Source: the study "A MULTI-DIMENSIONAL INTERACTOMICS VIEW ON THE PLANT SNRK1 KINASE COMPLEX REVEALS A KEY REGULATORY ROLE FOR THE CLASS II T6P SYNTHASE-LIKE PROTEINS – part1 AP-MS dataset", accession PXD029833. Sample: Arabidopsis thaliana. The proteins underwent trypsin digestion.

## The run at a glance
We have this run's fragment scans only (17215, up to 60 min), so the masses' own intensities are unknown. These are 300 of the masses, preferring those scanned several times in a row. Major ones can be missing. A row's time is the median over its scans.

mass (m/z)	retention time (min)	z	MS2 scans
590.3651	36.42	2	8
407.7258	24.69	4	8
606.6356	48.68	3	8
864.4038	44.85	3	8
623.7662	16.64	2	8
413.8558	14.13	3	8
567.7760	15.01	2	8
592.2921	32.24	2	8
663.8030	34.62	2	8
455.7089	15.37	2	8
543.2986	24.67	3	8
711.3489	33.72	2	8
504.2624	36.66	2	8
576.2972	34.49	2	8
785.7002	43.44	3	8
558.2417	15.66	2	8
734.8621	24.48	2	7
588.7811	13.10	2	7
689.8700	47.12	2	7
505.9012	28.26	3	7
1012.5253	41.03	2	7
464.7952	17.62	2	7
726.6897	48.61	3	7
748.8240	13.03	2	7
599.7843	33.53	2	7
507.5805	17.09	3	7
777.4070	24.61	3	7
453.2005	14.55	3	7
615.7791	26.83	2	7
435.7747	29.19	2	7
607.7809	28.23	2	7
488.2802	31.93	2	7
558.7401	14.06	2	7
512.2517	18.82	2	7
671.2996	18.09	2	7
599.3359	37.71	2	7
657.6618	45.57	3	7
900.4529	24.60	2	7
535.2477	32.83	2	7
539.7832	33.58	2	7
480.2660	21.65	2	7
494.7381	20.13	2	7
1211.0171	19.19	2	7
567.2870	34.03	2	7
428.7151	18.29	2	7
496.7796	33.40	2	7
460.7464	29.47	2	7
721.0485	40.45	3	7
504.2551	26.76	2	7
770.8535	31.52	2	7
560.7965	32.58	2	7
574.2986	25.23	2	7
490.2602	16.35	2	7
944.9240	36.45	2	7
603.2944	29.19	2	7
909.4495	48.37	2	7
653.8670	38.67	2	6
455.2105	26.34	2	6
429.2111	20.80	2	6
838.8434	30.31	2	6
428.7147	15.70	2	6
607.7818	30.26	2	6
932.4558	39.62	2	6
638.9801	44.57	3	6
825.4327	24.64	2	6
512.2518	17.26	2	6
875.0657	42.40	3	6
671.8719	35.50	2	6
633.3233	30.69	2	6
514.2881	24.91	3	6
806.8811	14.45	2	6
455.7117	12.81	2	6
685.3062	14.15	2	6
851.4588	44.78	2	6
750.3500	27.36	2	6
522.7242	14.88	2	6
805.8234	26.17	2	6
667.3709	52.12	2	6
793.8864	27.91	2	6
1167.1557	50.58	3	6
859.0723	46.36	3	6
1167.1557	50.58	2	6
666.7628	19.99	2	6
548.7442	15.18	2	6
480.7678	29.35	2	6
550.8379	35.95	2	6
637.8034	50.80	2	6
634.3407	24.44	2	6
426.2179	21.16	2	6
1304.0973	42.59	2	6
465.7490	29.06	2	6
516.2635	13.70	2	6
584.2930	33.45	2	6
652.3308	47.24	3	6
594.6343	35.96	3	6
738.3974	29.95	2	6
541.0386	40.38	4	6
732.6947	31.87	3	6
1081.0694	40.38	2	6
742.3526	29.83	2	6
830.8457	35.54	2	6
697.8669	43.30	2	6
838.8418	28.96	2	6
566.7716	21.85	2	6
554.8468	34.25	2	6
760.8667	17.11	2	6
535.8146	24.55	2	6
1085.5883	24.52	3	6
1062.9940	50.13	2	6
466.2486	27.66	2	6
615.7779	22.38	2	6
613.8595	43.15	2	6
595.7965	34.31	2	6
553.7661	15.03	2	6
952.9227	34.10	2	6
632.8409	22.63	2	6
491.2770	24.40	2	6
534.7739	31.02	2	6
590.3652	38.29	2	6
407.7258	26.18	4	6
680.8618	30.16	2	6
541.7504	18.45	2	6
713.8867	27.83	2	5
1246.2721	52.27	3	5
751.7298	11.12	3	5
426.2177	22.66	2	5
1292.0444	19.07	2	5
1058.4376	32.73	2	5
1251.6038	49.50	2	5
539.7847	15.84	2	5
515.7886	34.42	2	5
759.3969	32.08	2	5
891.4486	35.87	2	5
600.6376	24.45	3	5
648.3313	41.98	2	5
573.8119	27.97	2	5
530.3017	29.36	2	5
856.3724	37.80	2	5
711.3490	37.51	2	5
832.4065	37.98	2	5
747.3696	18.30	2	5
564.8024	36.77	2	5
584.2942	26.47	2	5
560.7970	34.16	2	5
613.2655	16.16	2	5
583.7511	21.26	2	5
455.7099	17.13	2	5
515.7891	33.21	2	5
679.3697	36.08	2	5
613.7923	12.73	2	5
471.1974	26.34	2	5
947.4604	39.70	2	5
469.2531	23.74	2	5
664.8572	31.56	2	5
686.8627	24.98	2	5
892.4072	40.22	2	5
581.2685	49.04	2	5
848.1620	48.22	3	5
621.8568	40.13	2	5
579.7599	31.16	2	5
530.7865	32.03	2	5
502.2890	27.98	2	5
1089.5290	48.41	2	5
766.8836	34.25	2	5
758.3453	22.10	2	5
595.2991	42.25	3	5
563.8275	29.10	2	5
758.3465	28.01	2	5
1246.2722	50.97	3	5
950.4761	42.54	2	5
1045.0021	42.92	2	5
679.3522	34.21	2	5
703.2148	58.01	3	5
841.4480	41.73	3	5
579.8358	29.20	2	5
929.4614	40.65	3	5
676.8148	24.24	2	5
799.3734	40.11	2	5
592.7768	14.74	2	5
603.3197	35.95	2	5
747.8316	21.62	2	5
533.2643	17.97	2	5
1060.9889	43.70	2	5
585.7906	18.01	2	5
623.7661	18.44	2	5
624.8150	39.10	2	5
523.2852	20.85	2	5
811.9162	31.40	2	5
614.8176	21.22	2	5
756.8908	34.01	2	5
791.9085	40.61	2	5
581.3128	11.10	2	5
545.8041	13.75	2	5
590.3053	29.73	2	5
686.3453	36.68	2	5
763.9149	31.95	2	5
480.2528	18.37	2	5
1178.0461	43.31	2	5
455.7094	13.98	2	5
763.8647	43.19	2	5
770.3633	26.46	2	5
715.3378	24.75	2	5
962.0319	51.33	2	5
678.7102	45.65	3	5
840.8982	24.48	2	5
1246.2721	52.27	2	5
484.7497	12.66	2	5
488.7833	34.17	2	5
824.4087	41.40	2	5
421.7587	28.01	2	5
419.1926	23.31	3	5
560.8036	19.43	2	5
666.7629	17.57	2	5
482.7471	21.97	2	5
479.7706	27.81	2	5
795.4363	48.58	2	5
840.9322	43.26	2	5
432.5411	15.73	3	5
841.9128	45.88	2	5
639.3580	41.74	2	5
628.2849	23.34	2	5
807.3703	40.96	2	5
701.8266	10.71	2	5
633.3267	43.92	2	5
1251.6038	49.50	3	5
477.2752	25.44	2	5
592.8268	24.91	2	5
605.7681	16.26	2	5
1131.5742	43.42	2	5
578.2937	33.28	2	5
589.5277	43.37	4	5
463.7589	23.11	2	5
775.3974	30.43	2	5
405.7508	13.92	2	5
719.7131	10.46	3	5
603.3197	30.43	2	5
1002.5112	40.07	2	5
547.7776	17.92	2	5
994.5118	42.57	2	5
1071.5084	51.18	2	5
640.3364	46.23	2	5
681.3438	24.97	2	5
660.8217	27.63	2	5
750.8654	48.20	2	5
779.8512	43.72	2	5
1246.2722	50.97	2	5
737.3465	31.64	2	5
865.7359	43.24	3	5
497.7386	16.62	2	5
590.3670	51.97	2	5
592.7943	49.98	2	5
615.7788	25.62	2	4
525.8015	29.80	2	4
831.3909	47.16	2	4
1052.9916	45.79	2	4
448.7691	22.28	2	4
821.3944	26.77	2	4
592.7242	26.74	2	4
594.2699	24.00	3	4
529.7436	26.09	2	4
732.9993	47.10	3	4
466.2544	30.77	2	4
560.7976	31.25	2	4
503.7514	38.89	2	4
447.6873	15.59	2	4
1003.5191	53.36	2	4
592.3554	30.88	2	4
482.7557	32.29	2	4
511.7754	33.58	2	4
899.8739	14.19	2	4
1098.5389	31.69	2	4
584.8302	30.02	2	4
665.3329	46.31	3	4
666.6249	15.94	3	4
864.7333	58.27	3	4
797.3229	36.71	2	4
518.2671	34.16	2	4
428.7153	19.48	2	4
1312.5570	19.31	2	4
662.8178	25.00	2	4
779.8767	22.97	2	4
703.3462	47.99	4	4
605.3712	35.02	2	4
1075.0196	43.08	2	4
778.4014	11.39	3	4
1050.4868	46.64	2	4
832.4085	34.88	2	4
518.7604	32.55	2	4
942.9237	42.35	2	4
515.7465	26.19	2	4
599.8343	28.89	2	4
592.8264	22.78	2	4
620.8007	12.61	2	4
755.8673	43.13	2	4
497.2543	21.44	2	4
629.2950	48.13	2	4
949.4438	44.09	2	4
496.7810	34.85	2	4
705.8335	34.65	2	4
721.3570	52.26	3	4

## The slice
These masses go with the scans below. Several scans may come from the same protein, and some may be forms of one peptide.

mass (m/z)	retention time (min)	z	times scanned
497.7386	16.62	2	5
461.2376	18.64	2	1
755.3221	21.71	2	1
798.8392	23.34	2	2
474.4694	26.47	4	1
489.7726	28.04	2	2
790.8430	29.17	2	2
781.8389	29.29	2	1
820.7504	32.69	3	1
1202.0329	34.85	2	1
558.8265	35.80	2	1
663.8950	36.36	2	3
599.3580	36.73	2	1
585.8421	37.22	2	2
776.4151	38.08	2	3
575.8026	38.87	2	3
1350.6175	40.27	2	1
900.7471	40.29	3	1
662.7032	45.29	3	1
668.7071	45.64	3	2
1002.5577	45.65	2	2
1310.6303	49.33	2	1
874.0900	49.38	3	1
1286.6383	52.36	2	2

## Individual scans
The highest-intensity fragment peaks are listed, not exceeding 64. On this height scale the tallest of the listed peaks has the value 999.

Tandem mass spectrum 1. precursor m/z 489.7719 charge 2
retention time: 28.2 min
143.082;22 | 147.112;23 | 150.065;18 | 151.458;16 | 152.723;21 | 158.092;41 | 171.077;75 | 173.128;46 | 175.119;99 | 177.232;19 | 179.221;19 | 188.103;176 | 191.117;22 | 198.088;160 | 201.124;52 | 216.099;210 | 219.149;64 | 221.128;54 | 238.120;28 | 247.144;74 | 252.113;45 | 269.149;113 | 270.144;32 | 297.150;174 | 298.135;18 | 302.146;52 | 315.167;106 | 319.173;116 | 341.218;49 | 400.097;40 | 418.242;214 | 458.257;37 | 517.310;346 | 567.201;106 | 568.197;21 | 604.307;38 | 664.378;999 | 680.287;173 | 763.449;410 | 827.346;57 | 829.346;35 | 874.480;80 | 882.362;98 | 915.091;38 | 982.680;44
Peak identities:
y1 +R: 175.119
y3 +SG: 319.173
y4 +V: 418.242
y5 +V: 517.310
y6 +F: 664.378
y7 +V: 763.449
b2 +NT: 216.099
b3 +V: 315.167
y1-NH3: 158.092
y3-NH3: 302.146
b2-H2O: 198.088
a2: 188.103
internal TV-CO: 173.128
internal TV: 201.124
internal VF-CO: 219.149
internal VF: 247.144
Best candidate: NTVFVVSGR [confident, 99%]
Source protein: Probable alpha,alpha-trehalose-phosphate synthase [UDP-forming] 9 (TPS9, Q9LRA7)

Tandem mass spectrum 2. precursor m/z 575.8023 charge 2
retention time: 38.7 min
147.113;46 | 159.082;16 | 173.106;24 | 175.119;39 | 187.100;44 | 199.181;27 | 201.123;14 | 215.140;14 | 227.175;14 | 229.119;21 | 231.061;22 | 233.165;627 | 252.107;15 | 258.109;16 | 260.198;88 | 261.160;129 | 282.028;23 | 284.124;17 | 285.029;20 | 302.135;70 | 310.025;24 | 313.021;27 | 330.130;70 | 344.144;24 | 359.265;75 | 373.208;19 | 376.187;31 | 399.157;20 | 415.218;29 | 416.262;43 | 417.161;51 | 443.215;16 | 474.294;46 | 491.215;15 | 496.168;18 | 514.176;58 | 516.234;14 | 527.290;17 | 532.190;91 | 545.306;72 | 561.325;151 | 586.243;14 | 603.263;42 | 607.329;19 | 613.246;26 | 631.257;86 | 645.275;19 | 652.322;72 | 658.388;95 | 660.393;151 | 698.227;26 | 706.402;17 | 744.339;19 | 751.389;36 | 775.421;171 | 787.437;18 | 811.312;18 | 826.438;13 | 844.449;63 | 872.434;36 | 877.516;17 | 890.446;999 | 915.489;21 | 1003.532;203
Peak identities:
y1 +K: 147.113
y2 +L: 260.198
y3 +V: 359.265
y4 +D: 474.294
y5 +S: 561.325
y6 +V: 660.393
y7 +D: 775.421
y8 +D: 890.446
y9 +L: 1003.532
b2 +FL: 261.160
b3 +D: 376.187
b4 +D: 491.215
y8-H2O: 872.434
a2: 233.165
internal LD-CO: 201.123
internal LD: 229.119
internal DD: 231.061
internal DVS-H2O: 284.124
internal DVS: 302.135
internal DDV: 330.130
internal LDD: 344.144
internal SDVL: 415.218
internal DDVS: 417.161
internal LDDV: 443.215
Best candidate: FLDDVSDVLK [confident, 99%]
Source protein: Probable alpha,alpha-trehalose-phosphate synthase [UDP-forming] 9 (TPS9, Q9LRA7)

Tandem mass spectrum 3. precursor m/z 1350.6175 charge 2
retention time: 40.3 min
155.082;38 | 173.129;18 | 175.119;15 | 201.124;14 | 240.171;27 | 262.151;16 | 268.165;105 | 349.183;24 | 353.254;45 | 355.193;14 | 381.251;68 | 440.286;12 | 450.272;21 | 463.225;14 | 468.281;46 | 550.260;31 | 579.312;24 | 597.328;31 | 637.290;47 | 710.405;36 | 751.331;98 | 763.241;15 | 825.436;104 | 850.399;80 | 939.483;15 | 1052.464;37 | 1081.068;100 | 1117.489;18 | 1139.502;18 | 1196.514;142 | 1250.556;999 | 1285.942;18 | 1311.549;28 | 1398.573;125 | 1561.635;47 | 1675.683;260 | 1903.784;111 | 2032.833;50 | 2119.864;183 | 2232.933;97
Peak identities:
y1 +R: 175.119
y2 +S: 262.151
y3 +S: 349.183
y4 +N: 463.225
y5 +S: 550.260
y6 +S: 637.290
y7 +N: 751.331
y8 +V: 850.399
y10 +SD: 1052.464
y11 +S: 1139.502
y12 +G: 1196.514
y13 +D: 1311.549
y14 +S: 1398.573
y15 +Y: 1561.635
y17 +GG: 1675.683
y19 +LD: 1903.784
y20 +E: 2032.833
y21 +S: 2119.864
y22 +I: 2232.933
y25++ +PGI: 1250.556
b2 +TV: 201.124
b4 +PG: 355.193
b5 +I: 468.281
b5-H2O: 450.272
a2: 173.129
a5: 440.286
internal PG: 155.082
internal PGI: 268.165
internal PGII: 381.251
internal PGIISE: 597.328
Best candidate: TVPGIISELDGGYSDGSSDVNSSNSSR [confident, 99%]
Source protein: Probable alpha,alpha-trehalose-phosphate synthase [UDP-forming] 9 (TPS9, Q9LRA7)

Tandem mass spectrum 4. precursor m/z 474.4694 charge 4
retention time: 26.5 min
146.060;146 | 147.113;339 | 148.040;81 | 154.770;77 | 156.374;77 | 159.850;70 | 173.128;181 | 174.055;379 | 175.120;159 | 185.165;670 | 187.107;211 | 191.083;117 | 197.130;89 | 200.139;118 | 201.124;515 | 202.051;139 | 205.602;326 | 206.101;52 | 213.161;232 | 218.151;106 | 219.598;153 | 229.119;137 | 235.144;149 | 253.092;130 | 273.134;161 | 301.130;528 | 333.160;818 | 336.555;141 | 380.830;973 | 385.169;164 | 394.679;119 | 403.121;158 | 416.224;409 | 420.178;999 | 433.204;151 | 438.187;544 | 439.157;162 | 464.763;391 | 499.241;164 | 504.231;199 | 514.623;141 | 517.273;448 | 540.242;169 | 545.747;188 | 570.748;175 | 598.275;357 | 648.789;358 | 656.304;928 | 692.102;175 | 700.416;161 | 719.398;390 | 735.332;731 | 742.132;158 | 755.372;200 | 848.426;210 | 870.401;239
Peak identities:
y1 +K: 147.113
y2 +A: 218.151
y5 +GYW(diox): 656.304
y6 +V: 755.372
y7 +D: 870.401
y8++ +H: 504.231
y10++ +ST: 598.275
b2 +HY: 301.130
b3 +H: 438.187
b3++: 219.598
b9++: 570.748
b9+++: 380.830
b11++ +VG: 648.789
y2-H2O: 200.139
y2-NH3: 201.124
y9-H2O++: 545.747
b3-H2O: 420.178
b6-H2O++: 385.169
a2: 273.134
internal VS: 187.107
internal HD: 253.092
Best candidate: HYHYVSTHDVGYW(diox)AK [probable, 85%]
Source protein: Probable alpha,alpha-trehalose-phosphate synthase [UDP-forming] 9 (TPS9, Q9LRA7)

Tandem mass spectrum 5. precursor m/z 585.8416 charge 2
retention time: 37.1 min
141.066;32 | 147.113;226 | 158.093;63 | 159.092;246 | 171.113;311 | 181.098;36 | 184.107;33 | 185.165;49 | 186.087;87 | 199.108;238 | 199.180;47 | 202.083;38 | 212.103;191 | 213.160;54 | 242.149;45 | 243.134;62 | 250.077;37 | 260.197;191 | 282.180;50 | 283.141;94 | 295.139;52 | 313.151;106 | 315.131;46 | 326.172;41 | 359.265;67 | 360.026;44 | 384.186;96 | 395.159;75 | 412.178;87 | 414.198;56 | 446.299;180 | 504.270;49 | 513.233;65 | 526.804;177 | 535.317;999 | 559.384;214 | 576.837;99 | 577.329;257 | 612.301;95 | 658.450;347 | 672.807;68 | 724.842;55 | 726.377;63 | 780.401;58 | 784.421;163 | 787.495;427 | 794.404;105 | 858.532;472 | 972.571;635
Peak identities:
y1 +K: 147.113
y2 +L: 260.197
y3 +V: 359.265
y4 +S: 446.299
y5 +L: 559.384
y6 +V: 658.450
y7 +E: 787.495
y8 +A: 858.532
y9 +N: 972.571
y10++ +P: 535.317
b2 +TP: 199.108
b3 +N: 313.151
b4 +A: 384.186
b5 +E: 513.233
b6 +V: 612.301
y10-NH3++: 526.804
b2-H2O: 181.098
b3-H2O: 295.139
b8-H2O: 794.404
a2: 171.113
precursor-H2O++: 576.837
precursor-NH3++: 577.329
internal NA-CO: 158.093
internal PN-CO: 184.107
internal VL-CO: 185.165
internal NA: 186.087
internal PN: 212.103
internal VL: 213.160
internal PNA: 283.141
internal NAE: 315.131
internal NAEV: 414.198
Best candidate: TPNAEVLSVLK [confident, 99%]
Source protein: Probable alpha,alpha-trehalose-phosphate synthase [UDP-forming] 9 (TPS9, Q9LRA7)

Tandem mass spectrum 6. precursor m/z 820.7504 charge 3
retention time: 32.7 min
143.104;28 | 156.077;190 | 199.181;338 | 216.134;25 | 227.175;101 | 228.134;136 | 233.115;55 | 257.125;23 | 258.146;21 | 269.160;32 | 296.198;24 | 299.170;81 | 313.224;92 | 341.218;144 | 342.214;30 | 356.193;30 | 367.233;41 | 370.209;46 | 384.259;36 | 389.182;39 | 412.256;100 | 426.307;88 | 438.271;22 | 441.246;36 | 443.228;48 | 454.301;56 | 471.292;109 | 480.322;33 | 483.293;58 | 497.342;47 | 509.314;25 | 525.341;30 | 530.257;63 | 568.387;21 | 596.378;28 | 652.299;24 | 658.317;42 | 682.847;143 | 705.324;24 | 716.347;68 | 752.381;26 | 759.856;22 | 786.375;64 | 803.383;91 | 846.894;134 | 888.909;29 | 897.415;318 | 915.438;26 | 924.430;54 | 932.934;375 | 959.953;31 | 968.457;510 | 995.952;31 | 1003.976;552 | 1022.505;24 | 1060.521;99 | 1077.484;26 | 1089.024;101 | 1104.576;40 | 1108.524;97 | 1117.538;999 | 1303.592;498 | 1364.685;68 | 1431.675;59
Peak identities:
y1 +H: 156.077
y2 +L: 269.160
y3 +S: 356.193
y4 +S: 443.228
y5 +S: 530.257
y6 +Q: 658.317
y7 +Q: 786.375
y9 +YQ: 1077.484
y11 +PE: 1303.592
y11++: 652.299
y12 +K: 1431.675
y12++: 716.347
y13++ +S: 759.856
y14++ +S: 803.383
y15++ +S: 846.894
y16++ +T: 897.415
y17++ +A: 932.934
y18++ +A: 968.457
y19++ +A: 1003.976
y20++ +L: 1060.521
y21++ +G: 1089.024
y22++ +G: 1117.538
b2 +LL: 227.175
b4 +GG: 341.218
b5 +L: 454.301
b6 +A: 525.341
b7 +A: 596.378
y16-NH3++: 888.909
y17-NH3++: 924.430
y18-NH3++: 959.953
y22-H2O++: 1108.524
a2: 199.181
a4: 313.224
a5: 426.307
a6: 497.342
internal SK: 216.134
internal LGG: 228.134
internal QQ: 257.125
internal GGLA: 299.170
Best candidate: LLGGLAAATSSSKPEYQQQSSSLH [confident, 99%]
Source protein: Probable alpha,alpha-trehalose-phosphate synthase [UDP-forming] 9 (TPS9, Q9LRA7)

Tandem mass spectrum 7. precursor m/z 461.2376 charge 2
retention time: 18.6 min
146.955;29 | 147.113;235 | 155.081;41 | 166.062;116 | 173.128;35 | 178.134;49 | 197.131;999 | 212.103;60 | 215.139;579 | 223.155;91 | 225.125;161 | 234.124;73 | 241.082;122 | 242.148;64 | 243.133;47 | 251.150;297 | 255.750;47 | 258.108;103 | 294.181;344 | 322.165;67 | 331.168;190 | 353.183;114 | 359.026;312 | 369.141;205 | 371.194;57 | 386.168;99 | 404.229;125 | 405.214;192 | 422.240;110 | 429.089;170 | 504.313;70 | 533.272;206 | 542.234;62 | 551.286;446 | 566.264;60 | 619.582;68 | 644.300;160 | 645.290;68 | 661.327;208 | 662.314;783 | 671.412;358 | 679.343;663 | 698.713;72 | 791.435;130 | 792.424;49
Peak identities:
y1 +K: 147.113
y2 +F: 294.181
y3 +Q: 422.240
y4 +E: 551.286
y5 +Q: 679.343
y6 +I: 792.424
b2 +EI: 243.133
b3 +Q: 371.194
y3-H2O: 404.229
y3-NH3: 405.214
y4-H2O: 533.272
y5-H2O: 661.327
y5-NH3: 662.314
y5-H2O++: 331.168
b2-H2O: 225.125
b3-H2O: 353.183
a2: 215.139
internal QE: 258.108
internal QEQ: 386.168
Best candidate: EIQEQFK [confident, 99%]
Source protein: Probable alpha,alpha-trehalose-phosphate synthase [UDP-forming] 9 (TPS9, Q9LRA7) (or a close relative)

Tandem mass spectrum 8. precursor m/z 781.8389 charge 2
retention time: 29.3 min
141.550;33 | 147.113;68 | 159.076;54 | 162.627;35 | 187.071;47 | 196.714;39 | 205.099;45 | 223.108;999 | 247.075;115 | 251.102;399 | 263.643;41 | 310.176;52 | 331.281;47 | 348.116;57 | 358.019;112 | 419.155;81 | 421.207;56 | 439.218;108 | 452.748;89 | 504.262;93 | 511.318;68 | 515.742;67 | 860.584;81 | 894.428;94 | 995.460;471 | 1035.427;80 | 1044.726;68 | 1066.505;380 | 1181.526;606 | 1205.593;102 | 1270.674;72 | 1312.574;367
Peak identities:
y1 +K: 147.113
y2 +Y: 310.176
y3 +E: 439.218
y8: 894.428
y9 +T: 995.460
y10 +A: 1066.505
y11 +D: 1181.526
y12 +M: 1312.574
b2 +SY: 251.102
y3-H2O: 421.207
a2: 223.108
internal DA-CO: 159.076
internal DA: 187.071
internal MD: 247.075
Best candidate: SYMDATD(-h2o)GSTIEYK [possible, 55%]; or SYMDATDGS(-h2o)TIEYK [unlikely, 25%]; or SYMDATDGST(-h2o)IEYK [unlikely, 5%]
Localization is not certain.
Source protein: Probable alpha,alpha-trehalose-phosphate synthase [UDP-forming] 9 (TPS9, Q9LRA7)

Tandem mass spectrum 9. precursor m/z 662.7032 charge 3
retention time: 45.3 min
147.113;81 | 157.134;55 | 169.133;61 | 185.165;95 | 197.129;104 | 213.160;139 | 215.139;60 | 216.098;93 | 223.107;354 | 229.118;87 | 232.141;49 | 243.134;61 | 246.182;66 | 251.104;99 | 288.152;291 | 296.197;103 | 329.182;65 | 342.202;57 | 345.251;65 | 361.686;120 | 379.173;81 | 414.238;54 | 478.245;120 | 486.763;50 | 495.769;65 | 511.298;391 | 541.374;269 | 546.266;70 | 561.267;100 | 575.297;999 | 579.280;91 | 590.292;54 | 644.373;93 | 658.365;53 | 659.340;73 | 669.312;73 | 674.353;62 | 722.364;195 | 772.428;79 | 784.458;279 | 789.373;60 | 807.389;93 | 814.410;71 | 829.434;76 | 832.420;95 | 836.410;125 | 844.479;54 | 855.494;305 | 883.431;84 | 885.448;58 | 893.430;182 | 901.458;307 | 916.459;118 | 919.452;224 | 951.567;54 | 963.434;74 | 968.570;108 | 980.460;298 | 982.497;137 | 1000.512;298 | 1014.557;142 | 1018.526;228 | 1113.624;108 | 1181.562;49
Peak identities:
y1 +K: 147.113
y2 +V: 246.182
y3 +V: 345.251
y5 +PV: 541.374
y7 +NE: 784.458
y8 +A: 855.494
y9 +L: 968.570
b2 +EL: 243.134
b5 +LD(-h2o)H: 590.292
b7 +LE: 832.420
b8 +S: 919.452
b9 +V: 1018.526
b7-H2O: 814.410
b9-H2O: 1000.512
a2: 215.139
internal PVV: 296.197
Best candidate: ELLD(-h2o)HLESVLANEPVVVK [likely, 65%]; or ELLDHLE(-h2o)SVLANEPVVVK [unlikely, 20%]
Localization is not certain.
Source protein: Probable alpha,alpha-trehalose-phosphate synthase [UDP-forming] 9 (TPS9, Q9LRA7)

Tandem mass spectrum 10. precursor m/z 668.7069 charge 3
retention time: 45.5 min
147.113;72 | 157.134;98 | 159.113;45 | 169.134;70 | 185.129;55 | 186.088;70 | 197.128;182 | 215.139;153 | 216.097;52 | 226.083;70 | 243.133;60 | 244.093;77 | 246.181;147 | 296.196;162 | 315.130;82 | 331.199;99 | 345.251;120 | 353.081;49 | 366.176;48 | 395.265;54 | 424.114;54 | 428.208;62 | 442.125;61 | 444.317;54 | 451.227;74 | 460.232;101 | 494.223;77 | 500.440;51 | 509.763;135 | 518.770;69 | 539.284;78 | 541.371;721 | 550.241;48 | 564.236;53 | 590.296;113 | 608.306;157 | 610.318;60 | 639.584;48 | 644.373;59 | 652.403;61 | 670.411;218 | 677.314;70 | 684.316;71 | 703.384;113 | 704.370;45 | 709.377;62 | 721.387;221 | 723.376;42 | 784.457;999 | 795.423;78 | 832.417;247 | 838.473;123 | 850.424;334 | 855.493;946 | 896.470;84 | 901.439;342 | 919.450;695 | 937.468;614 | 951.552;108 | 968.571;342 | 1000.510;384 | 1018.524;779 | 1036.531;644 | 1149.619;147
Peak identities:
y1 +K: 147.113
y2 +V: 246.181
y3 +V: 345.251
y4 +V: 444.317
y5 +P: 541.371
y6 +E: 670.411
y7 +N: 784.457
y8 +A: 855.493
y9 +L: 968.571
b2 +EL: 243.133
b5 +LDH: 608.306
b6 +L: 721.387
b7 +E: 850.424
b8 +S: 937.468
b9 +V: 1036.531
b9++: 518.770
b10 +L: 1149.619
y6-H2O: 652.403
y8-NH3: 838.473
y9-NH3: 951.552
b5-H2O: 590.296
b6-H2O: 703.384
b7-H2O: 832.417
b8-H2O: 919.450
b8-H2O++: 460.232
b9-H2O: 1018.524
b9-H2O++: 509.763
b13-H2O++: 723.376
a2: 215.139
internal LA-CO: 157.134
internal PV-CO: 169.134
internal LA: 185.129
internal AN: 186.088
internal PV: 197.128
internal NE-CO: 216.097
internal NE-H2O: 226.083
internal NE: 244.093
internal PVV: 296.196
internal ANE: 315.130
internal LDH: 366.176
internal PVVV: 395.265
Best candidate: ELLDHLESVLANEPVVVK [confident, 99%]
Source protein: Probable alpha,alpha-trehalose-phosphate synthase [UDP-forming] 9 (TPS9, Q9LRA7)

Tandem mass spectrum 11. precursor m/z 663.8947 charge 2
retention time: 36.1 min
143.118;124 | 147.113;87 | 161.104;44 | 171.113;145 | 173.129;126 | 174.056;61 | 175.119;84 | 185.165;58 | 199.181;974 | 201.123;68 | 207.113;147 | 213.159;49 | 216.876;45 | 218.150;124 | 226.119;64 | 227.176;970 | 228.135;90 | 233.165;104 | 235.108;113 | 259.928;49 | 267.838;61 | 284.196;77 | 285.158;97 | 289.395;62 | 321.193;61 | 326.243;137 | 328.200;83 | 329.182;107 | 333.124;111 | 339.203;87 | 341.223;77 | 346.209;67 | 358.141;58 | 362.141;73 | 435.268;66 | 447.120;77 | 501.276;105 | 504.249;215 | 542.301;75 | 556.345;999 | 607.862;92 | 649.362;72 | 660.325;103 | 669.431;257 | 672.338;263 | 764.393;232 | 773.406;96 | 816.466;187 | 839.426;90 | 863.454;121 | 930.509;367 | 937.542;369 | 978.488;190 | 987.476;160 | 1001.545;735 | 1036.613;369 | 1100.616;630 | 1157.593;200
Peak identities:
y1 +K: 147.113
y2 +A: 218.150
y3 +Q: 346.209
y5 +PL: 556.345
y6 +L: 669.431
y7 +M(ox): 816.466
y8 +N: 930.509
y9 +A: 1001.545
y9++: 501.276
y10 +V: 1100.616
b2 +II: 227.176
b3 +V: 326.243
y2-NH3: 201.123
y3-H2O: 328.200
y3-NH3: 329.182
y9-CH4SO: 937.542
y10-CH4SO: 1036.613
y10-NH3++: 542.301
a2: 199.181
internal VA-CO: 143.118
internal VA: 171.113
internal IV-CO: 185.165
internal IV: 213.159
internal IVA: 284.196
internal VAN: 285.158
internal ANM(ox): 333.124
internal PLQ: 339.203
Best candidate: IIVANM(ox)LPLQAK [confident, 99%]
Source protein: Probable alpha,alpha-trehalose-phosphate synthase [UDP-forming] 9 (TPS9, Q9LRA7)

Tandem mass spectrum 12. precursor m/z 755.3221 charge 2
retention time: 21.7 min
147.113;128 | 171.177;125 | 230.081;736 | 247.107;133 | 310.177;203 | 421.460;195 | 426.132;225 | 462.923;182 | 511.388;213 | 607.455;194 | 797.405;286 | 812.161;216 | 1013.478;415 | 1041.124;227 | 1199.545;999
Peak identities:
y1 +K: 147.113
y2 +Y: 310.177
y7: 797.405
y9 +TD: 1013.478
y11 +DA: 1199.545
b3 +YM(ox)D: 426.132
b2-CH4SO: 247.107
Best candidate: YM(ox)DATDGSTIEYK [confident, 99%]
Source protein: Probable alpha,alpha-trehalose-phosphate synthase [UDP-forming] 9 (TPS9, Q9LRA7)

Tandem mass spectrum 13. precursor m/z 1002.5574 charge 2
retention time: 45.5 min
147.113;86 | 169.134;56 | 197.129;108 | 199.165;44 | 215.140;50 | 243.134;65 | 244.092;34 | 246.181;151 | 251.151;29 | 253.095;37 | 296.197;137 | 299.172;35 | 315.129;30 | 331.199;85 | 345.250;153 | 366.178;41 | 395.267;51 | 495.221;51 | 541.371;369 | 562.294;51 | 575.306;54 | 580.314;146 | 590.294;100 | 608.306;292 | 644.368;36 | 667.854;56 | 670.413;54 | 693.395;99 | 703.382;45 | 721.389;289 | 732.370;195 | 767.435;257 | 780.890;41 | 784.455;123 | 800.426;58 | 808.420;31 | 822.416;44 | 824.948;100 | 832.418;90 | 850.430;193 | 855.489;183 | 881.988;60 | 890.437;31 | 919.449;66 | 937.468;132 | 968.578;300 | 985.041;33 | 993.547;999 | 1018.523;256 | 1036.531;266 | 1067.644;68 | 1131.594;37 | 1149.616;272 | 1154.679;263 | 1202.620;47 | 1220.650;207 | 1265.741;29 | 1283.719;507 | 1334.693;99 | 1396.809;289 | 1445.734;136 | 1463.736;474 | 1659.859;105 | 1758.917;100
Same neutral mass as scan 10, at another charge and at about the same time. Shared peaks include that scan's y1, y2, y3, y5, y6, y7, y8 and y9.
Peak identities:
y1 +K: 147.113
y2 +V: 246.181
y3 +V: 345.250
y5 +PV: 541.371
y6 +E: 670.413
y7 +N: 784.455
y8 +A: 855.489
y9 +L: 968.578
y10 +V: 1067.644
y11 +S: 1154.679
y12 +E: 1283.719
y13 +L: 1396.809
y14++ +H: 767.435
y15++ +D: 824.948
b2 +EL: 243.134
b5 +LDH: 608.306
b6 +L: 721.389
b7 +E: 850.430
b8 +S: 937.468
b9 +V: 1036.531
b10 +L: 1149.616
b10++: 575.306
b11 +A: 1220.650
b12 +N: 1334.693
b12++: 667.854
b13 +E: 1463.736
b13++: 732.370
b15 +PV: 1659.859
b16 +V: 1758.917
b5-H2O: 590.294
b6-H2O: 703.382
b7-H2O: 832.418
b8-H2O: 919.449
b9-H2O: 1018.523
b10-H2O: 1131.594
b13-H2O: 1445.734
a2: 215.140
a6: 693.395
precursor-H2O++: 993.547
internal PV-CO: 169.134
internal PV: 197.129
internal NE: 244.092
internal HL: 251.151
internal DH: 253.095
internal PVV: 296.197
internal LAN: 299.172
internal ANE: 315.129
internal LDH: 366.178
internal PVVV: 395.267
internal DHLE: 495.221
Best candidate: ELLDHLESVLANEPVVVK [confident, 99%]
Source protein: Probable alpha,alpha-trehalose-phosphate synthase [UDP-forming] 9 (TPS9, Q9LRA7)

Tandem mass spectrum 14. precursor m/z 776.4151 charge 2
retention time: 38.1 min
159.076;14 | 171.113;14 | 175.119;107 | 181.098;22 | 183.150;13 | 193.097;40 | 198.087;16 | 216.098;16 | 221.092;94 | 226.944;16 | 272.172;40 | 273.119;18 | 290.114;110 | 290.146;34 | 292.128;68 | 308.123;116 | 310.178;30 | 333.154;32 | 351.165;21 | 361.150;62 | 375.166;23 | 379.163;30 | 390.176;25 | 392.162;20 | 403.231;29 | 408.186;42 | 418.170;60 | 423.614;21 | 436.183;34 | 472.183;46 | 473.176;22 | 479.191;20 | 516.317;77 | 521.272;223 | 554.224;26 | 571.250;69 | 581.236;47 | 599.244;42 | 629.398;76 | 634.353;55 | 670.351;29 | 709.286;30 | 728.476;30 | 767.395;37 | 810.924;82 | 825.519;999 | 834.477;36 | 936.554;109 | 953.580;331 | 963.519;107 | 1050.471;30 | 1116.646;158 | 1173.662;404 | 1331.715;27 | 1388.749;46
Peak identities:
y1 +R: 175.119
y2 +D: 290.146
y3 +I: 403.231
y4 +L: 516.317
y5 +I: 629.398
y6 +V: 728.476
y7 +P: 825.519
y8 +Q: 953.580
y9 +Y: 1116.646
y10 +G: 1173.662
y12 +SA: 1331.715
y13 +G: 1388.749
b2 +YG: 221.092
b3 +S: 308.123
b4 +A: 379.163
b5 +G: 436.183
b6 +Y: 599.244
y2-NH3: 273.119
y8-NH3: 936.554
b3-H2O: 290.114
b4-H2O: 361.150
b5-H2O: 418.170
b6-H2O: 581.236
b7-H2O: 709.286
a2: 193.097
a4: 351.165
a5: 408.186
a6: 571.250
precursor-H2O++: 767.395
internal SA: 159.076
internal GSA-H2O: 198.087
internal GSA: 216.098
internal YQ: 292.128
Best candidate: YGSAGYQPVILIDR [confident, 99%]
Source protein: Probable alpha,alpha-trehalose-phosphate synthase [UDP-forming] 9 (TPS9, Q9LRA7)
Probably co-isolated: FGNNGVESILPNYK [z=2] - y2 310.178, y4 521.272, y5 634.353, y7 834.477, y8 963.519

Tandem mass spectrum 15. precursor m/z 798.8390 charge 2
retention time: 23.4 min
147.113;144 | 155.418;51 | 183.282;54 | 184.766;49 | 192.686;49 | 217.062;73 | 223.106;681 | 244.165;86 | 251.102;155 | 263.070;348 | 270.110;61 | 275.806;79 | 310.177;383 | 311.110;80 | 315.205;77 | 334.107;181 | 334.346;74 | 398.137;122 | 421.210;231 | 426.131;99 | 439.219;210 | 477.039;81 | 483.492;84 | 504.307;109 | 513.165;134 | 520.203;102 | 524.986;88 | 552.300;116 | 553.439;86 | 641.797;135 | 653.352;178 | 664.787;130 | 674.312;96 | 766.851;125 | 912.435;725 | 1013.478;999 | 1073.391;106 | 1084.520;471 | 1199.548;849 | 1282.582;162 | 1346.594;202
Against scan 12, this peptide measures about 87.03 Da heavier. The peaks in common include scan 12's y1, y2, y9 and y11. Moved by the same mass: scan 12's b3 to 513.165 (b4 here).
Peak identities:
y1 +K: 147.113
y2 +Y: 310.177
y3 +E: 439.219
y4 +I: 552.300
y5 +T: 653.352
y8 +DGS: 912.435
y9 +T: 1013.478
y10 +A: 1084.520
y11 +D: 1199.548
y12 +M(ox): 1346.594
b2 +SY: 251.102
b3 +M(ox): 398.137
b4 +D: 513.165
y3-H2O: 421.210
y12-CH4SO: 1282.582
y12-H2O++: 664.787
b5-CH4SO: 520.203
a2: 223.106
internal M(ox)D: 263.070
internal M(ox)DA: 334.107
internal YM(ox)D: 426.131
Best candidate: SYM(ox)DATDGSTIEYK [confident, 99%]
Source protein: Probable alpha,alpha-trehalose-phosphate synthase [UDP-forming] 9 (TPS9, Q9LRA7)

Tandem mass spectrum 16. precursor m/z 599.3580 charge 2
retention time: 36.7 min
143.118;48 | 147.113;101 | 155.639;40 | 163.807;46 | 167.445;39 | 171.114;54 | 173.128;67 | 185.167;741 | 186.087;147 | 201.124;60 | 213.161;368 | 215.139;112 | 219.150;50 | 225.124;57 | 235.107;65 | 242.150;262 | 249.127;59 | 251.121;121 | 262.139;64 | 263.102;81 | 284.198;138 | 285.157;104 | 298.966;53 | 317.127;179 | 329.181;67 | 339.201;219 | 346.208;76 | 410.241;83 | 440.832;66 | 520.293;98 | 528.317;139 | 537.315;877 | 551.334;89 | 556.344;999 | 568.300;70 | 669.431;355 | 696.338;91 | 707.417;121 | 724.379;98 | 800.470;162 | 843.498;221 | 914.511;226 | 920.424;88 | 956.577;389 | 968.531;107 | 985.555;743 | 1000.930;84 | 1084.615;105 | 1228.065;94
Compared with scan 11, the neutral mass is about 129.07 Da lighter. The peaks in common include that scan's y1, y3, y5 and y6.
Peak identities:
y1 +K: 147.113
y3 +QA: 346.208
y5 +PL: 556.344
y6 +L: 669.431
y7 +M: 800.470
y8 +N: 914.511
y9 +A: 985.555
y10 +V: 1084.615
b2 +IV: 213.161
b3 +A: 284.198
y2-NH3: 201.124
y3-NH3: 329.181
y9-NH3: 968.531
a2: 185.167
internal VA-CO: 143.118
internal VA: 171.114
internal AN: 186.087
internal LQ: 242.150
internal VAN: 285.157
internal ANM: 317.127
internal PLQ: 339.201
internal PLQA: 410.241
Best candidate: IVANMLPLQAK [confident, 99%]
Source protein: Probable alpha,alpha-trehalose-phosphate synthase [UDP-forming] 9 (TPS9, Q9LRA7)

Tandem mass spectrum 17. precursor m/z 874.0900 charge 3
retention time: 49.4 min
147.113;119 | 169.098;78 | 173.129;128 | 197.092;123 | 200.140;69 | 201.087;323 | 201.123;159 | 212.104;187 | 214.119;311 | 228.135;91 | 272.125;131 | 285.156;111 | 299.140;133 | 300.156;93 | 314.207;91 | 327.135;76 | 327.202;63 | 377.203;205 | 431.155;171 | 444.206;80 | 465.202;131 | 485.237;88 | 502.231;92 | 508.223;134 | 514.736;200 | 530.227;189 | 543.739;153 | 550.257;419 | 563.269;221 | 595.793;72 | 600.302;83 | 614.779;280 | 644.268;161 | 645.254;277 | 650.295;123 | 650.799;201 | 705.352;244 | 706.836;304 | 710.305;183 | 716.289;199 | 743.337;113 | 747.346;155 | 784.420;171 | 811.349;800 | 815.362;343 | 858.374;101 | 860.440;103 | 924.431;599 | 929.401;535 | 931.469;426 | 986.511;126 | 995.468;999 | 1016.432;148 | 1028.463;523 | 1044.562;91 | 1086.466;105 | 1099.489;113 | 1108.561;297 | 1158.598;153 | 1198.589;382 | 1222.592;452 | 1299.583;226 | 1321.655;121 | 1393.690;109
Peak identities:
y1 +K: 147.113
y3 +TE: 377.203
y5 +GE: 563.269
y6 +M(ox): 710.305
y7 +T: 811.349
y8 +L: 924.431
y9 +A: 995.468
y10 +L: 1108.561
y11 +N: 1222.592
y12 +V: 1321.655
b2 +VN: 214.119
b5 +PW(diox)D: 644.268
b6 +V: 743.337
b7 +D: 858.374
b8 +A: 929.401
b9 +V: 1028.463
b10 +A: 1099.489
b12 +EA: 1299.583
y8-CH4SO: 860.440
y9-CH4SO: 931.469
y10-CH4SO: 1044.562
y11-CH4SO: 1158.598
b2-NH3: 197.092
internal NL-CO: 200.140
internal AE: 201.087
internal NP: 212.104
internal NL: 228.135
internal AEA: 272.125
internal AVN: 285.156
internal VAE: 300.156
internal VNL: 327.202
internal PW(diox)D: 431.155
internal PW(diox)DV: 530.227
internal PW(diox)DVD: 645.254
internal PW(diox)DVDA: 716.289
Best candidate: VNPW(diox)DVDAVAEAVNLALTM(ox)GETEK [probable, 85%]
Source protein: Probable alpha,alpha-trehalose-phosphate synthase [UDP-forming] 9 (TPS9, Q9LRA7)

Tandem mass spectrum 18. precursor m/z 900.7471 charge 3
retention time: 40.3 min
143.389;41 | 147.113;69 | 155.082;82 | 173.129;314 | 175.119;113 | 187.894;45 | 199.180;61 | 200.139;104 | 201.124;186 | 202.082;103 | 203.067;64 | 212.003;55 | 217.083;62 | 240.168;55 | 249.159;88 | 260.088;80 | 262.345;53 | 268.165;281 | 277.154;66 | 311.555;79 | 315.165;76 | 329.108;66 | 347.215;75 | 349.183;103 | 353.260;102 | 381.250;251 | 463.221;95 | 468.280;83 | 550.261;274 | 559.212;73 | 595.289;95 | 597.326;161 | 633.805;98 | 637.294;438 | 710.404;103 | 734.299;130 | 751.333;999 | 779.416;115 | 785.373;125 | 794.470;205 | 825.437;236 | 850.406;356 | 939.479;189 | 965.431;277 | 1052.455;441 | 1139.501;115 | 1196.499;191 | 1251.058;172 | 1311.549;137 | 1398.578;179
Same neutral mass as scan 3, in a different charge state and at about the same time. Shared peaks include scan 3's y6, y7, y8, y10, y11, y12, y13 and y14.
Peak identities:
y1 +R: 175.119
y3 +SS: 349.183
y4 +N: 463.221
y5 +S: 550.261
y6 +S: 637.294
y7 +N: 751.333
y8 +V: 850.406
y9 +D: 965.431
y10 +S: 1052.455
y11 +S: 1139.501
y12 +G: 1196.499
y13 +D: 1311.549
y14 +S: 1398.578
b2 +TV: 201.124
b5 +PGI: 468.280
y7-NH3: 734.299
b8-H2O: 779.416
a2: 173.129
internal PG: 155.082
internal NS: 202.082
internal SD: 203.067
internal SE: 217.083
internal SDG: 260.088
internal PGI: 268.165
internal PGII: 381.250
internal PGIISE: 597.326
Best candidate: TVPGIISELDGGYSDGSSDVNSSNSSR [confident, 99%]
Source protein: Probable alpha,alpha-trehalose-phosphate synthase [UDP-forming] 9 (TPS9, Q9LRA7)

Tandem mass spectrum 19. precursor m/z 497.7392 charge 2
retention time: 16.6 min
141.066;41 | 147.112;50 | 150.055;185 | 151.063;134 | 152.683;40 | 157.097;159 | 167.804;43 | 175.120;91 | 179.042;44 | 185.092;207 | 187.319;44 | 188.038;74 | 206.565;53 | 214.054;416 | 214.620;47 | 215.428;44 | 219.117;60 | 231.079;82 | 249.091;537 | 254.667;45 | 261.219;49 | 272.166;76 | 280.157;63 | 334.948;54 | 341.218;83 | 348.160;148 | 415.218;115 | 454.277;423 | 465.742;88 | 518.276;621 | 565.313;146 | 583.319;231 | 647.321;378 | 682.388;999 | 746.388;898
Peak identities:
y1 +R: 175.120
y4 +PVM(ox): 518.276
y5 +E: 647.321
y6 +V: 746.388
b2 +TM(ox): 249.091
b3 +V: 348.160
y4-CH4SO: 454.277
y5-CH4SO: 583.319
y6-CH4SO: 682.388
b2-CH4SO: 185.092
b2-H2O: 231.079
precursor-CH4SO++: 465.742
Best candidate: TM(ox)VEPVM(ox)R [confident, 98%]
Source protein: Probable alpha,alpha-trehalose-phosphate synthase [UDP-forming] 9 (TPS9, Q9LRA7)

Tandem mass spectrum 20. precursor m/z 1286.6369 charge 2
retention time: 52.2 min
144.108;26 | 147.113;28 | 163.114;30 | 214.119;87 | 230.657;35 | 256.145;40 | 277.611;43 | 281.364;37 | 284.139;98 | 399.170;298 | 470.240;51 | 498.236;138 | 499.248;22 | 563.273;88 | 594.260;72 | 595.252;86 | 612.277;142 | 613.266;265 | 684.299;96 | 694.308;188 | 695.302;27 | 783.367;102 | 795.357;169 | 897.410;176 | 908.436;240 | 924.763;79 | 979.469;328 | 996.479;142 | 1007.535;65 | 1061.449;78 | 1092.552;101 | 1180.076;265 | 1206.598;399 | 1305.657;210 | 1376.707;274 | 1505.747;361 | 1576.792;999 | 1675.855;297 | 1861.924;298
Relative to scan 17, this peptide measures about 47.99 Da lighter. Recurring here: scan 17's b2, y1 and y5.
Peak identities:
y1 +K: 147.113
y5: 563.273
y6 +M: 694.308
y7 +T: 795.357
y8 +L: 908.436
y9 +A: 979.469
y10 +L: 1092.552
y11 +N: 1206.598
y12 +V: 1305.657
y13 +A: 1376.707
y14 +E: 1505.747
y15 +A: 1576.792
y16 +V: 1675.855
y18 +DA: 1861.924
y22++: 1180.076
b2 +VN: 214.119
b5 +PWD: 612.277
b8 +VDA: 897.410
b9 +V: 996.479
b5-H2O: 594.260
b5-NH3: 595.252
internal PW-CO: 256.145
internal PW: 284.139
internal PWDV: 498.236
internal PWDVDA: 684.299
Best candidate: VNPWDVDAVAEAVNLALTMGETEK [confident, 99%]
Source protein: Probable alpha,alpha-trehalose-phosphate synthase [UDP-forming] 9 (TPS9, Q9LRA7)

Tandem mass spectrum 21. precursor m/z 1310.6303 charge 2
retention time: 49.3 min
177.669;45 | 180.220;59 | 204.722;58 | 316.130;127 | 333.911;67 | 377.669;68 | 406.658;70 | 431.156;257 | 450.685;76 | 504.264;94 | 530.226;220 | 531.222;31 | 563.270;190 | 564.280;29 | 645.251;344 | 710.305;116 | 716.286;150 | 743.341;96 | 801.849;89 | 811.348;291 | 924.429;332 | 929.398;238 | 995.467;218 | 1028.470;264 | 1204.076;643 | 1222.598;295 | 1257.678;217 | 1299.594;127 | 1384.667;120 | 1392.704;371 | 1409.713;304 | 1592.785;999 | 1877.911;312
Same neutral mass as scan 17, in a different charge state and at about the same time. Recurring here: scan 17's b9, b12, y5, y6, y7, y8, y9 and y11.
Peak identities:
y5: 563.270
y6 +M(ox): 710.305
y7 +T: 811.348
y8 +L: 924.429
y9 +A: 995.467
y11 +NL: 1222.598
y13 +AV: 1392.704
y15 +AE: 1592.785
y18 +DAV: 1877.911
y22++: 1204.076
b6: 743.341
b8 +DA: 929.398
b9 +V: 1028.470
b12 +AEA: 1299.594
internal PW(diox): 316.130
internal PW(diox)D: 431.156
internal PW(diox)DV: 530.226
internal PW(diox)DVD: 645.251
internal PW(diox)DVDA: 716.286
Best candidate: VNPW(diox)DVDAVAEAVNLALTM(ox)GETEK [probable, 85%]
Source protein: Probable alpha,alpha-trehalose-phosphate synthase [UDP-forming] 9 (TPS9, Q9LRA7)

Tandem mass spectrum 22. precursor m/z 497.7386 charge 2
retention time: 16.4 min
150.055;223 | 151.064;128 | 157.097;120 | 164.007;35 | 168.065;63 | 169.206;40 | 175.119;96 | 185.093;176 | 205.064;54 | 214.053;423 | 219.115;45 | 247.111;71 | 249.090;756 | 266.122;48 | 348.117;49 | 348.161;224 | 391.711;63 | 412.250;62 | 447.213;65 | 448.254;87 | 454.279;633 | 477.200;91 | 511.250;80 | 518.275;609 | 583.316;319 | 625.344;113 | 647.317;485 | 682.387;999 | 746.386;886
Same precursor as scan 19 and at about the same time. The peaks in common include scan 19's b2, b3, y1, y4, y5 and y6.
Peak identities:
y1 +R: 175.119
y4 +PVM(ox): 518.275
y5 +E: 647.317
y6 +V: 746.386
y7++ +M(ox): 447.213
b2 +TM(ox): 249.090
b3 +V: 348.161
b4 +E: 477.200
y4-CH4SO: 454.279
y5-CH4SO: 583.316
y6-CH4SO: 682.387
b2-CH4SO: 185.093
internal M(ox)V-CO: 219.115
internal M(ox)V: 247.111
Best candidate: TM(ox)VEPVM(ox)R [confident, 99%]
Source protein: Probable alpha,alpha-trehalose-phosphate synthase [UDP-forming] 9 (TPS9, Q9LRA7)

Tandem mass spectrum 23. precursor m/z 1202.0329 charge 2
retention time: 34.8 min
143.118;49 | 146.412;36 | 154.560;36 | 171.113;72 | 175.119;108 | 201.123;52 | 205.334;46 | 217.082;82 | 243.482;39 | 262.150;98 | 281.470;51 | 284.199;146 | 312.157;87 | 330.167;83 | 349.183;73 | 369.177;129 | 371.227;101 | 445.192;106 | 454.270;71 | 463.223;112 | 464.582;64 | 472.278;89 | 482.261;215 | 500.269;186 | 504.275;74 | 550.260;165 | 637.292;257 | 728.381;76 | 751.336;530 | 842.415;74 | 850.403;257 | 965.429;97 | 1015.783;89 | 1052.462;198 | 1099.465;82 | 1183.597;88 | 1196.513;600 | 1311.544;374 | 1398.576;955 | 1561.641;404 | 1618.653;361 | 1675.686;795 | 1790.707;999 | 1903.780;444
Compared with scan 18, this peptide measures about 297.17 Da lighter. Recurring here: that scan's y6, y7, y8, y9, y10, y12, y13 and y14. Moved by the same mass: scan 18's b5 to 171.113 (b2 here).
Peak identities:
y1 +R: 175.119
y2 +S: 262.150
y3 +S: 349.183
y4 +N: 463.223
y5 +S: 550.260
y6 +S: 637.292
y7 +N: 751.336
y8 +V: 850.403
y9 +D: 965.429
y10 +S: 1052.462
y12 +GS: 1196.513
y13 +D: 1311.544
y14 +S: 1398.576
y15 +Y: 1561.641
y16 +G: 1618.653
y17 +G: 1675.686
y18 +D: 1790.707
y19 +L: 1903.780
b2 +GI: 171.113
b3 +I: 284.199
b4 +S: 371.227
b5 +E: 500.269
b7 +LD: 728.381
b9 +GG: 842.415
b5-H2O: 482.261
a2: 143.118
a5: 472.278
internal IS: 201.123
internal SE: 217.082
internal ISE-H2O: 312.157
internal ISE: 330.167
internal SELD: 445.192
Best candidate: GIISELDGGYSDGSSDVNSSNSSR [confident, 99%]
Source protein: Probable alpha,alpha-trehalose-phosphate synthase [UDP-forming] 9 (TPS9, Q9LRA7)

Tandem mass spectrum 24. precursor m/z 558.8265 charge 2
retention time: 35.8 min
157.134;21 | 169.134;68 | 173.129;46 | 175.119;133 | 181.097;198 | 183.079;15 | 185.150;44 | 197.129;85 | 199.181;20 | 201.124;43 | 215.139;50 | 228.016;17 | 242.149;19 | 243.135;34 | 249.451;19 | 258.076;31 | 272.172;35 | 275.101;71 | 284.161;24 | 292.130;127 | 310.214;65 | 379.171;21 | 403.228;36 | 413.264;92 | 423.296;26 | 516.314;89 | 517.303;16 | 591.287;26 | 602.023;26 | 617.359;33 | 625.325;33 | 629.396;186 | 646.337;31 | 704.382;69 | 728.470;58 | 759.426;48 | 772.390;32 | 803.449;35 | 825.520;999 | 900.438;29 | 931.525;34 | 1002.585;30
Against scan 14, this peptide measures about 435.18 Da lighter. The peaks in common include that scan's y1, y3, y4, y5, y6 and y7.
Peak identities:
y1 +R: 175.119
y3 +ID: 403.228
y4 +L: 516.314
y5 +I: 629.396
y6 +V: 728.470
y7 +P: 825.520
y7++: 413.264
b2 +YQ: 292.130
b2-NH3: 275.101
internal PV-CO: 169.134
internal PV: 197.129
internal PVI: 310.214
internal PVIL: 423.296
Best candidate: YQPVILIDR [confident, 99%]
Source protein: Probable alpha,alpha-trehalose-phosphate synthase [UDP-forming] 9 (TPS9, Q9LRA7)

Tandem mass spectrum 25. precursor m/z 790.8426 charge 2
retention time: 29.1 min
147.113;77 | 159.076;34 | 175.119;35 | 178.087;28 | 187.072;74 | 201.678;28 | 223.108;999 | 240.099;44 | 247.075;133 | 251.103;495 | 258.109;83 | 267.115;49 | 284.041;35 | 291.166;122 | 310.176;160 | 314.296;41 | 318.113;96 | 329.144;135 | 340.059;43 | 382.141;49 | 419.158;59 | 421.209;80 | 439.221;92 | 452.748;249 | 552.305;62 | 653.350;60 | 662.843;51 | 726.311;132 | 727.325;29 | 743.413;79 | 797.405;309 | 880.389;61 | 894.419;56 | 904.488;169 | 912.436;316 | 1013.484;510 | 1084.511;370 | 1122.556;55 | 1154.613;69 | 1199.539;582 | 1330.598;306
Against scan 15, this peptide measures about 15.99 Da lighter. The peaks in common include scan 15's y2, y3, y4, y5, y8, y9, y10 and y11. Shifted by that mass: that scan's b3 to 382.141, y12 to 1330.598.
Peak identities:
y1 +K: 147.113
y2 +Y: 310.176
y3 +E: 439.221
y4 +I: 552.305
y5 +T: 653.350
y7 +GS: 797.405
y8 +D: 912.436
y9 +T: 1013.484
y10 +A: 1084.511
y11 +D: 1199.539
y12 +M: 1330.598
b2 +SY: 251.103
b3 +M: 382.141
y3-H2O: 421.209
y8-H2O: 894.419
a2: 223.108
internal DA-CO: 159.076
internal DA: 187.072
internal MD: 247.075
internal MDA: 318.113
internal MDAT: 419.158
Best candidate: SYMDATDGSTIEYK [confident, 99%]
Source protein: Probable alpha,alpha-trehalose-phosphate synthase [UDP-forming] 9 (TPS9, Q9LRA7)

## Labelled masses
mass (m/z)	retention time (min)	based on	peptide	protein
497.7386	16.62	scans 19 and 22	TM(ox)VEPVM(ox)R	TPS9
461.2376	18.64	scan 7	EIQEQFK	TPS9 (or a close relative)
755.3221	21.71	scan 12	YM(ox)DATDGSTIEYK	TPS9
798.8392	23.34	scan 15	SYM(ox)DATDGSTIEYK	TPS9
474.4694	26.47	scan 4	HYHYVSTHDVGYW(diox)AK	TPS9
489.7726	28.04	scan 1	NTVFVVSGR	TPS9
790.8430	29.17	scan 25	SYMDATDGSTIEYK	TPS9
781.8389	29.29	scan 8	SYMDATD(-h2o)GSTIEYK (site uncertain)	TPS9
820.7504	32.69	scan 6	LLGGLAAATSSSKPEYQQQSSSLH	TPS9
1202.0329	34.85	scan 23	GIISELDGGYSDGSSDVNSSNSSR	TPS9
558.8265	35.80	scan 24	YQPVILIDR	TPS9
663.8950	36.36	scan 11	IIVANM(ox)LPLQAK	TPS9
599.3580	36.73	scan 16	IVANMLPLQAK	TPS9
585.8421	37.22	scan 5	TPNAEVLSVLK	TPS9
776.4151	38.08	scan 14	YGSAGYQPVILIDR	TPS9
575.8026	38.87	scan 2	FLDDVSDVLK	TPS9
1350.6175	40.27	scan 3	TVPGIISELDGGYSDGSSDVNSSNSSR	TPS9
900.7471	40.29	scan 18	TVPGIISELDGGYSDGSSDVNSSNSSR	TPS9
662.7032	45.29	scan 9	ELLD(-h2o)HLESVLANEPVVVK (site uncertain)	TPS9
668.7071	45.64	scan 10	ELLDHLESVLANEPVVVK	TPS9
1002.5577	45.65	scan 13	ELLDHLESVLANEPVVVK	TPS9
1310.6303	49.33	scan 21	VNPW(diox)DVDAVAEAVNLALTM(ox)GETEK	TPS9
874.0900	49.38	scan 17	VNPW(diox)DVDAVAEAVNLALTM(ox)GETEK	TPS9
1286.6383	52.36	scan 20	VNPWDVDAVAEAVNLALTMGETEK	TPS9

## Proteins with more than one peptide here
- Scans 1, 2, 3, 4, 5, 6, 7, 8, 9, 10, 11, 12, 13, 14, 15, 16, 17, 18, 19, 20, 21, 22, 23, 24 and 25: 17 peptides of Probable alpha,alpha-trehalose-phosphate synthase [UDP-forming] 9 (TPS9, Q9LRA7). These scans cover residues 32-58, 62-73, 326-332, 404-417, 494-517, 524-538, 611-621, 629-637, 683-704, 726-743 and 825-858 of its 867 residues. 1 of the peptides could also come from a close relative.